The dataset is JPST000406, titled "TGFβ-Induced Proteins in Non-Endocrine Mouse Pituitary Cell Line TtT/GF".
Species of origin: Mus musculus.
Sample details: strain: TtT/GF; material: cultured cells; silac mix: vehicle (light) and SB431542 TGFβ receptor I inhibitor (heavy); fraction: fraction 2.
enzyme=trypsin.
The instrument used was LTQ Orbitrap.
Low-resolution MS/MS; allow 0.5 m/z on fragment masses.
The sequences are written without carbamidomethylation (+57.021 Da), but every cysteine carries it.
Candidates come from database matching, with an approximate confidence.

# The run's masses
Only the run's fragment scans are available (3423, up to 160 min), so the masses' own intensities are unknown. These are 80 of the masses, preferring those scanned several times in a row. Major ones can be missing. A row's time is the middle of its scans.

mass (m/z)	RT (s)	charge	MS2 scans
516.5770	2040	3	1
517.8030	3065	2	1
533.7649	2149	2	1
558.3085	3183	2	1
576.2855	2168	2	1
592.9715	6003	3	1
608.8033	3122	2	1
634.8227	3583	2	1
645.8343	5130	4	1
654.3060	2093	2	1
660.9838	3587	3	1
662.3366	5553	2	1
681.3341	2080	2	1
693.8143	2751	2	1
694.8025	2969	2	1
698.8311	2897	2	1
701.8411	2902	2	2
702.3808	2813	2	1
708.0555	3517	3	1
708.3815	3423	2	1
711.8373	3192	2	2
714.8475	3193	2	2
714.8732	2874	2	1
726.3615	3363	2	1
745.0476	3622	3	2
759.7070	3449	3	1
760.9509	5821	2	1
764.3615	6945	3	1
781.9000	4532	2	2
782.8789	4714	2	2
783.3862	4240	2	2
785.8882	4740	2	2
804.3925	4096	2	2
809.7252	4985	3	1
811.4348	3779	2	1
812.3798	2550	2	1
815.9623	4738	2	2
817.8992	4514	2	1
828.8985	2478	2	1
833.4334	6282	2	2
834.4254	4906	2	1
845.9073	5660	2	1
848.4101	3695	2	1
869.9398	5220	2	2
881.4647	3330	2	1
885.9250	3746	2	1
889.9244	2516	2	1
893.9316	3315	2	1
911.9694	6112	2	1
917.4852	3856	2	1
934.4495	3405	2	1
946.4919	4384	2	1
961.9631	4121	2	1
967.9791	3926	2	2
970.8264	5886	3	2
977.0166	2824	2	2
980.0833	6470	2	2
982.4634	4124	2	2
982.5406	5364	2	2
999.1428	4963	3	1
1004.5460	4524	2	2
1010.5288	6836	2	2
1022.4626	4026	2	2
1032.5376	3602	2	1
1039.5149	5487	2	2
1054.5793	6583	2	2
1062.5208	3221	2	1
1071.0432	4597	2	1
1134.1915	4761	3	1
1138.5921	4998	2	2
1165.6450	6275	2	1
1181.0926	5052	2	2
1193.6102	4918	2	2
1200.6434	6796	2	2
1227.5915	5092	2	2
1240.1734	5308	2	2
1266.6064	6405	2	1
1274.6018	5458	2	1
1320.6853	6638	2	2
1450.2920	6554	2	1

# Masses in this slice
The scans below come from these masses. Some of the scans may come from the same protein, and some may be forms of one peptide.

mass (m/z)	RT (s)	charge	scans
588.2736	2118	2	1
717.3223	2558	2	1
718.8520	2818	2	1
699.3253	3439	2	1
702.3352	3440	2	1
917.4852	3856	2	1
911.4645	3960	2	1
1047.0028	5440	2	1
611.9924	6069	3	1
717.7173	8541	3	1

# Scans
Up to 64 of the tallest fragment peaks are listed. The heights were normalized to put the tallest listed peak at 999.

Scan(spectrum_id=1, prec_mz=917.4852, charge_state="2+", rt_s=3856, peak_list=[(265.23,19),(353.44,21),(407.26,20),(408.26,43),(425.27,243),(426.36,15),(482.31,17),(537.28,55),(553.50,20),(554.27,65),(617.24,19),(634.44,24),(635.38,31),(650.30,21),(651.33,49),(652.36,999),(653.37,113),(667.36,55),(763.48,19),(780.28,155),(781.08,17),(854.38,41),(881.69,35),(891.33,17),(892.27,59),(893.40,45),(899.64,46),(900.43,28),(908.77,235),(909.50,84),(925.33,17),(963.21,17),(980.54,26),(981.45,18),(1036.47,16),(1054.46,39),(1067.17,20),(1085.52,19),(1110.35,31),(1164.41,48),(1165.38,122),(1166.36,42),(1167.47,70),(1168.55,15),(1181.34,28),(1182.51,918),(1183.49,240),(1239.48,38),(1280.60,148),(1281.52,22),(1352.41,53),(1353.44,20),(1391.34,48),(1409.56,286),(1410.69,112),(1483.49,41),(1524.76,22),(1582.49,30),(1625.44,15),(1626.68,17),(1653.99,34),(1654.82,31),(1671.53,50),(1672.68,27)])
Peak assignments:
407.26 b3-H2O
408.26 b3-NH3
425.27 b3
426.36 b3 isotope
482.31 y4
537.28 b4-NH3
554.27 b4
634.44 y6-H2O
635.38 y6-NH3
650.30 b5-NH3
652.36 y6
653.37 y6 isotope
667.36 b5
780.28 b6
854.38 y8
892.27 b7-NH3
909.50 b7
980.54 b8
981.45 b8 isotope
1036.47 y10-H2O
1054.46 y10
1164.41 b10-H2O
1165.38 b10-NH3
1166.36 b10-NH3 isotope
1167.47 y11
1168.55 y11 isotope
1182.51 b10
1183.49 b10 isotope
1239.48 b11
1280.60 y12
1281.52 y12 isotope
1352.41 b12
1353.44 b12 isotope
1409.56 y13
1410.69 y13 isotope
1483.49 b13
1524.76 y14
Leading candidate: R[Label:13C(6)]FDEILEASDGIMVAR[Label:13C(6)], 99%
Source protein: Pyruvate kinase PKM (Pkm, P52480)

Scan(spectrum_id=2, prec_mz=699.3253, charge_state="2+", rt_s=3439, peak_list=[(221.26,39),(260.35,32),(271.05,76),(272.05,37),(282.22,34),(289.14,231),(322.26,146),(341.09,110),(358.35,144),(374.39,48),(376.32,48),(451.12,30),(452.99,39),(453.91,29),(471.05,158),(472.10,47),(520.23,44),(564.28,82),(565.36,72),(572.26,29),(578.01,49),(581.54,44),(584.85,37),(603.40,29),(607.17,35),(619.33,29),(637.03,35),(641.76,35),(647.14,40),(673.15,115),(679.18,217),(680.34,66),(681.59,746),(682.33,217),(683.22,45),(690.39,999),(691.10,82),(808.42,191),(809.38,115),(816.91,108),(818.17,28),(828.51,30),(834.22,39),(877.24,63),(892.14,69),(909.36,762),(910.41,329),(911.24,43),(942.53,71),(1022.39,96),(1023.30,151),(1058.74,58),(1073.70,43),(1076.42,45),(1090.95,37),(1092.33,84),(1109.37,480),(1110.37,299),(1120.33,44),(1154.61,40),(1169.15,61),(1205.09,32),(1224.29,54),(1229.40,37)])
Peak assignments:
271.05 b2-H2O
289.14 b2
322.26 y2
451.12 y3
471.05 b4-H2O
564.28 y4
572.26 b5-H2O
619.33 y10(2+)
679.18 y5
680.34 y5 isotope
690.39 precursor-H2O(2+)
808.42 y6
809.38 y6 isotope
834.22 b7
909.36 y7
910.41 y7 isotope
1022.39 y8
1076.42 b9
1092.33 y9-NH3
1109.37 y9
1110.37 y9 isotope
Leading candidate: CQSLTEDLEFR, 99%
Source protein: Lamin-B1 (Lmnb1, P14733)

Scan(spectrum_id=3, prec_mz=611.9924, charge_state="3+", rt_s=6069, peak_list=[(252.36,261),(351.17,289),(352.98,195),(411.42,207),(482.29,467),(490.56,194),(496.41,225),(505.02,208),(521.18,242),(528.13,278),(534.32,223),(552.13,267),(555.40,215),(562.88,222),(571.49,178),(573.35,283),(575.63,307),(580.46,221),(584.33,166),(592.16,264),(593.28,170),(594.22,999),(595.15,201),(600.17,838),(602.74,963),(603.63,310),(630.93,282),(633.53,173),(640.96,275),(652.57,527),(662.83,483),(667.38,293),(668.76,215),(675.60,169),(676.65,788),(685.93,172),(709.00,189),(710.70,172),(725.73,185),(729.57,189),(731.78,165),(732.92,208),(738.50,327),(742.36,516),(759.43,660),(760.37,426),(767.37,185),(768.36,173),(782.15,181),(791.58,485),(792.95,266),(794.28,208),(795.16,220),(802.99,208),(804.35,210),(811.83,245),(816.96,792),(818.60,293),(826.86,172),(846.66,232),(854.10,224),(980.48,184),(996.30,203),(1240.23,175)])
Same neutral mass as scan 1, in a different charge state, but 37 min later. Shared peaks include that scan's b5, b8, y4 and y6.
Peak assignments:
252.36 y2
351.17 y3
482.29 y4
528.13 y10(2+)
534.32 b9(2+)
584.33 y11(2+)
592.16 b10(2+)
640.96 y12(2+)
652.57 y6
667.38 b5
676.65 b12(2+)
742.36 b13(2+)
767.37 y7
818.60 b15-H2O(2+)
980.48 b8
Leading candidate: R[Label:13C(6)]FDEILEASDGIMVAR[Label:13C(6)], 99%
Source protein: Pyruvate kinase PKM (Pkm, P52480)

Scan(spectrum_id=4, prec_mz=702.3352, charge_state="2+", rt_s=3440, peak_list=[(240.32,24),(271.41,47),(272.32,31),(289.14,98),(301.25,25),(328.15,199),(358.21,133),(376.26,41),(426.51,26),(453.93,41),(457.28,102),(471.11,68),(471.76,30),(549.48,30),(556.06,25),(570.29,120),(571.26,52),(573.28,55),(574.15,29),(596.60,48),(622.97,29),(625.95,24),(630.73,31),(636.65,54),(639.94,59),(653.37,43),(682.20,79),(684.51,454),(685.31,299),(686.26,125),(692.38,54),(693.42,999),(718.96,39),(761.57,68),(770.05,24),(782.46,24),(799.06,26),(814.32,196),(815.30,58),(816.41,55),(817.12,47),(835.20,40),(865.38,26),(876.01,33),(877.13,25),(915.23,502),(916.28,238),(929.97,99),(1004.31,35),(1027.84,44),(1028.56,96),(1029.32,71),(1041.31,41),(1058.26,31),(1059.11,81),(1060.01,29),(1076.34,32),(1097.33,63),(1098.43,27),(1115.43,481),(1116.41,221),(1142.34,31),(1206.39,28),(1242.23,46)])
Against scan 2, this peptide measures about 6.02 Da heavier. The peaks in common include that scan's b2 and b9. Moved by the same mass: scan 2's y2 to 328.15, y3 to 457.28, y4 to 570.29, y6 to 814.32, y7 to 915.23.
Peak assignments:
289.14 b2
328.15 y2
358.21 b3-H2O
376.26 b3
457.28 y3
471.11 b4-H2O
570.29 y4
571.26 y4 isotope
573.28 b5-NH3
693.42 precursor-H2O(2+)
814.32 y6
815.30 y6 isotope
915.23 y7
916.28 y7 isotope
1028.56 y8
1058.26 b9-H2O
1076.34 b9
1115.43 y9
1116.41 y9 isotope
1206.39 b10-NH3
Leading candidate: CQSLTEDLEFR[Label:13C(6)], 99%
Source protein: Lamin-B1 (Lmnb1, P14733)

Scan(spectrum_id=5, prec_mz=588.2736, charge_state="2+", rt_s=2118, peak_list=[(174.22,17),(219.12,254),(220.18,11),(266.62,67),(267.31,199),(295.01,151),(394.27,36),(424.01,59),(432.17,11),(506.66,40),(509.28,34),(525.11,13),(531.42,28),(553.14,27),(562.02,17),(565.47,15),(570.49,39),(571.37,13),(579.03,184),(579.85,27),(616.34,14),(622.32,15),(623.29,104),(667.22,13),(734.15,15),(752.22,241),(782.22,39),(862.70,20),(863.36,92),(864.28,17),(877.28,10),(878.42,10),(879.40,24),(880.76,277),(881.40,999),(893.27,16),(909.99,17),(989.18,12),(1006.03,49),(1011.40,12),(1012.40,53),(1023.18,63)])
Peak assignments:
295.01 b2
394.27 y3
424.01 b3
506.66 y8(2+)
509.28 y4
553.14 b4
579.03 precursor-H2O(2+)
623.29 y5
667.22 b5
752.22 y6
782.22 b6
863.36 y7-H2O
881.40 y7
1012.40 y8
Leading candidate: YMEENDQLK[Label:13C(6)], 99%
Source protein: B-cell receptor-associated protein 31 (Bcap31, Q61335)

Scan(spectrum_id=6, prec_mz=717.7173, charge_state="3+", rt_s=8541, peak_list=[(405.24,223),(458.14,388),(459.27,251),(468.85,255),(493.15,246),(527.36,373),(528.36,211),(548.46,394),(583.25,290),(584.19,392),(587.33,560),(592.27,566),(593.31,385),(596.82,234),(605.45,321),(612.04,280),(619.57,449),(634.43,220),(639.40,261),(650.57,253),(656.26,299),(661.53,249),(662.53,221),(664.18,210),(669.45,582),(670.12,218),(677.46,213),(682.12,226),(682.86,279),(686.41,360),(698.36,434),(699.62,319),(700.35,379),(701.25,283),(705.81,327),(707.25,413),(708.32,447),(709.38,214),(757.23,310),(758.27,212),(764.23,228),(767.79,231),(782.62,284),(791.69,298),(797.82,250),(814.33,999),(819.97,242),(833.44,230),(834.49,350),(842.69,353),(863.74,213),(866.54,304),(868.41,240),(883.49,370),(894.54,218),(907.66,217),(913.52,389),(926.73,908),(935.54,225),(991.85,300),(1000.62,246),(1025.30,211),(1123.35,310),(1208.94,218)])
Peak assignments:
458.14 y4
583.25 b6
584.19 b12(2+)
587.33 y5
669.45 b14(2+)
686.41 y6
698.36 b7
814.33 y8
913.52 y9
926.73 b20(2+)
935.54 y19(2+)
Leading candidate: LAPITSDPTEAAAVGAVEASFK[Label:13C(6)], 99%
Source protein: Pyruvate kinase PKM (Pkm, P52480)

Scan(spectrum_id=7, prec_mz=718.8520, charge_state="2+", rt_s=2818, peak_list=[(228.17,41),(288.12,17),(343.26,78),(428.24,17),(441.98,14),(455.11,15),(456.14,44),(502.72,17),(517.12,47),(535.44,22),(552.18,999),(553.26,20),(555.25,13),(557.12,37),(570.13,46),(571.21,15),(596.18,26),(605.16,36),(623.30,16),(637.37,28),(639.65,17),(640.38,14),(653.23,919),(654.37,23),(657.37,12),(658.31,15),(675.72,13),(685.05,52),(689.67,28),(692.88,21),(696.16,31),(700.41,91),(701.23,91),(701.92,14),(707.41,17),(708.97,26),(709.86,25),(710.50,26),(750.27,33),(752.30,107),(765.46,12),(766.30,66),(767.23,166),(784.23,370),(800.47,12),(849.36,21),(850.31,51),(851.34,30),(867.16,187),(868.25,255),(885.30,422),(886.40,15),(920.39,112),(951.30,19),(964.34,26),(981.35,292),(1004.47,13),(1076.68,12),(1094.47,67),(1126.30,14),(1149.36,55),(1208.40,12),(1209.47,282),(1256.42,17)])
Peak assignments:
228.17 b2
455.11 y3
456.14 b4
552.18 y4
570.13 b5
571.21 b5 isotope
596.18 y10-H2O(2+)
605.16 y10(2+)
653.23 y5
654.37 y5 isotope
752.30 y6
766.30 b7-H2O
767.23 b7-NH3
784.23 b7
849.36 y7-H2O
850.31 y7-NH3
851.34 y7-NH3 isotope
867.16 y7 or b8-H2O
868.25 b8-NH3
885.30 b8
886.40 b8 isotope
981.35 y8
1094.47 y9
1209.47 y10
Leading candidate: NIDINDVTPNCR[Label:13C(6)], 99%
Source protein: 26S proteasome regulatory subunit 8 (Psmc5, P62196)

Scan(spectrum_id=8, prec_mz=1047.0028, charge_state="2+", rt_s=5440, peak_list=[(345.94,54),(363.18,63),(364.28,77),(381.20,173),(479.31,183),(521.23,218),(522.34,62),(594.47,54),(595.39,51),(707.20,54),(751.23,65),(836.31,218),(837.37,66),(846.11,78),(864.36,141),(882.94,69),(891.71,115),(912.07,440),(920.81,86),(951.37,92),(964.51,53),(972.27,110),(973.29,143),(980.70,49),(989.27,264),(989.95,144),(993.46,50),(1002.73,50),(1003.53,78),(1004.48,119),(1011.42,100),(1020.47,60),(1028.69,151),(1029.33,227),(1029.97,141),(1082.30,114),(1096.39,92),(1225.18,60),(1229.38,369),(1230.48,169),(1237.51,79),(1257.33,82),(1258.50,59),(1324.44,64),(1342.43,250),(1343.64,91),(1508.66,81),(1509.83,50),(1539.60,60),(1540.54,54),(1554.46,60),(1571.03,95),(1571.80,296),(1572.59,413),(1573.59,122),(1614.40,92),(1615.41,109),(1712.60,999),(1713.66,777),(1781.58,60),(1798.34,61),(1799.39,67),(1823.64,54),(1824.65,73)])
Peak assignments:
381.20 b3
479.31 y5
707.20 y7
751.23 b6
836.31 y8
837.37 y8 isotope
846.11 b7-H2O
864.36 b7
912.07 y16-H2O(2+)
920.81 y16(2+)
951.37 y9
989.27 y17(2+)
993.46 b8-H2O
1011.42 b8
1082.30 y10
1229.38 y11
1230.48 y11 isotope
1257.33 b10
1258.50 b10 isotope
1324.44 y12-H2O
1342.43 y12
1614.40 b13
1615.41 y14
1712.60 y15
1713.66 y15 isotope
1781.58 b15-NH3
1823.64 y16-NH3
1824.65 y16-NH3 isotope
Leading candidate: DHQPCIIFMDEIDAIGGR[Label:13C(6)], 99%
Source protein: 26S proteasome regulatory subunit 10B (Psmc6, P62334)

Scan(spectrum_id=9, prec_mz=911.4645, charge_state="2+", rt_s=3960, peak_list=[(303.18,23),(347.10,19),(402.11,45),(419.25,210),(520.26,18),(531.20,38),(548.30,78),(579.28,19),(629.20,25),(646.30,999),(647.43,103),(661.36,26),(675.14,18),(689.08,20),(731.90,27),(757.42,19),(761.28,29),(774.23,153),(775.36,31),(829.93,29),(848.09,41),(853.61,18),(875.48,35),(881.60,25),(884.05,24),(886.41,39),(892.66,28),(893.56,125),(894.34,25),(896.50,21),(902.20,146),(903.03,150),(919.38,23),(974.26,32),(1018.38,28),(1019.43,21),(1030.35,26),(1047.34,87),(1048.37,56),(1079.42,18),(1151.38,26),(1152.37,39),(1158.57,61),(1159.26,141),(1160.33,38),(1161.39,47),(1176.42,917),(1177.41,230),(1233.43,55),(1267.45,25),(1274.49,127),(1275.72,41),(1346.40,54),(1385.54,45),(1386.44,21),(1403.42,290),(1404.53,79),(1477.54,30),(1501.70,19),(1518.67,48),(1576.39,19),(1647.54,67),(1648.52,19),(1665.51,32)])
Peak assignments:
402.11 b3-NH3
419.25 b3
646.30 y6
647.43 y6 isotope
661.36 b5
761.28 y7
774.23 b6
775.36 b6 isotope
848.09 y8
875.48 a7
886.41 b7-NH3
919.38 y9
974.26 b8
1030.35 y10-H2O
1158.57 b10-H2O
1159.26 b10-NH3
1160.33 b10-NH3 isotope
1161.39 y11
1176.42 b10
1177.41 b10 isotope
1233.43 b11
1274.49 y12
1346.40 b12
1385.54 y13-H2O
1403.42 y13
1404.53 y13 isotope
1477.54 b13
1518.67 y14
1665.51 y15
Leading candidate: RFDEILEASDGIMVAR, 99%
Source protein: Pyruvate kinase PKM (Pkm, P52480)

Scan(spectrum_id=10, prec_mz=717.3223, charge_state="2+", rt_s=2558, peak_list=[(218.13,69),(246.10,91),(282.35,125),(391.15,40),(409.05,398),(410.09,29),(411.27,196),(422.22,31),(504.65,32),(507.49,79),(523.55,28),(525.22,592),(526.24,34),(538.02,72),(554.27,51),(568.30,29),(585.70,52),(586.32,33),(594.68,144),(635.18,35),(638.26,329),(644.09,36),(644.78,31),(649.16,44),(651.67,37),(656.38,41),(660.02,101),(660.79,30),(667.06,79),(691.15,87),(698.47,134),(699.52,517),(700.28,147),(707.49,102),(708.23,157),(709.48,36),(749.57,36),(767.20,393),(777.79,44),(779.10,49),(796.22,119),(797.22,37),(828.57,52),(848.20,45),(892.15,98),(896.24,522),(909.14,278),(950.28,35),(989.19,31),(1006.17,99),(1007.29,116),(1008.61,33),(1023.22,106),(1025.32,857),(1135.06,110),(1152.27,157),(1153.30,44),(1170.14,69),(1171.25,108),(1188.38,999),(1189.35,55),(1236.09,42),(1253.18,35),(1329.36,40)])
Peak assignments:
218.13 a2
246.10 b2
391.15 b3-H2O
409.05 b3
410.09 b3 isotope
411.27 y3
525.22 y4
526.24 y4 isotope
538.02 b4
594.68 y9(2+)
638.26 y5
649.16 b5-H2O
660.02 y10(2+)
667.06 b5
708.23 precursor-H2O(2+)
767.20 y6
779.10 b6-NH3
796.22 b6
797.22 b6 isotope
892.15 b7-NH3
896.24 y7
909.14 b7
1006.17 b8-NH3
1007.29 y8-H2O
1023.22 b8
1025.32 y8
1152.27 b9
1153.30 b9 isotope
1171.25 y9-NH3
1188.38 y9
1189.35 y9 isotope
1253.18 b10
Leading candidate: NMYEEEINETR[Label:13C(6)], 99%
Source protein: Lamin-B1 (Lmnb1, P14733)

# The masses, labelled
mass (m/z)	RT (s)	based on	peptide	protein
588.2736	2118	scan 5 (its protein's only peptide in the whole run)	YMEENDQLK[Label:13C(6)]	Bcap31 (rests on one peptide)
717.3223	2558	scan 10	NMYEEEINETR[Label:13C(6)]	Lmnb1
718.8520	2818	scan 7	NIDINDVTPNCR[Label:13C(6)]	Psmc5
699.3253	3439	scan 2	CQSLTEDLEFR	Lmnb1
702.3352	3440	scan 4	CQSLTEDLEFR[Label:13C(6)]	Lmnb1
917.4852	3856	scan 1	R[Label:13C(6)]FDEILEASDGIMVAR[Label:13C(6)]	Pkm
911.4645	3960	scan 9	RFDEILEASDGIMVAR	Pkm
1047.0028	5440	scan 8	DHQPCIIFMDEIDAIGGR[Label:13C(6)]	Psmc6
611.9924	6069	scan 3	R[Label:13C(6)]FDEILEASDGIMVAR[Label:13C(6)]	Pkm
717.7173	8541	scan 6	LAPITSDPTEAAAVGAVEASFK[Label:13C(6)]	Pkm

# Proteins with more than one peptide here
- Scans 1, 3, 6 and 9: 2 peptides of Pyruvate kinase PKM (Pkm, P52480). These scans cover residues 279-294 and 401-422 of its 531 residues.
- Scans 2, 4 and 10: 2 peptides of Lamin-B1 (Lmnb1, P14733). These scans cover residues 199-209 and 211-221 of its 588 residues.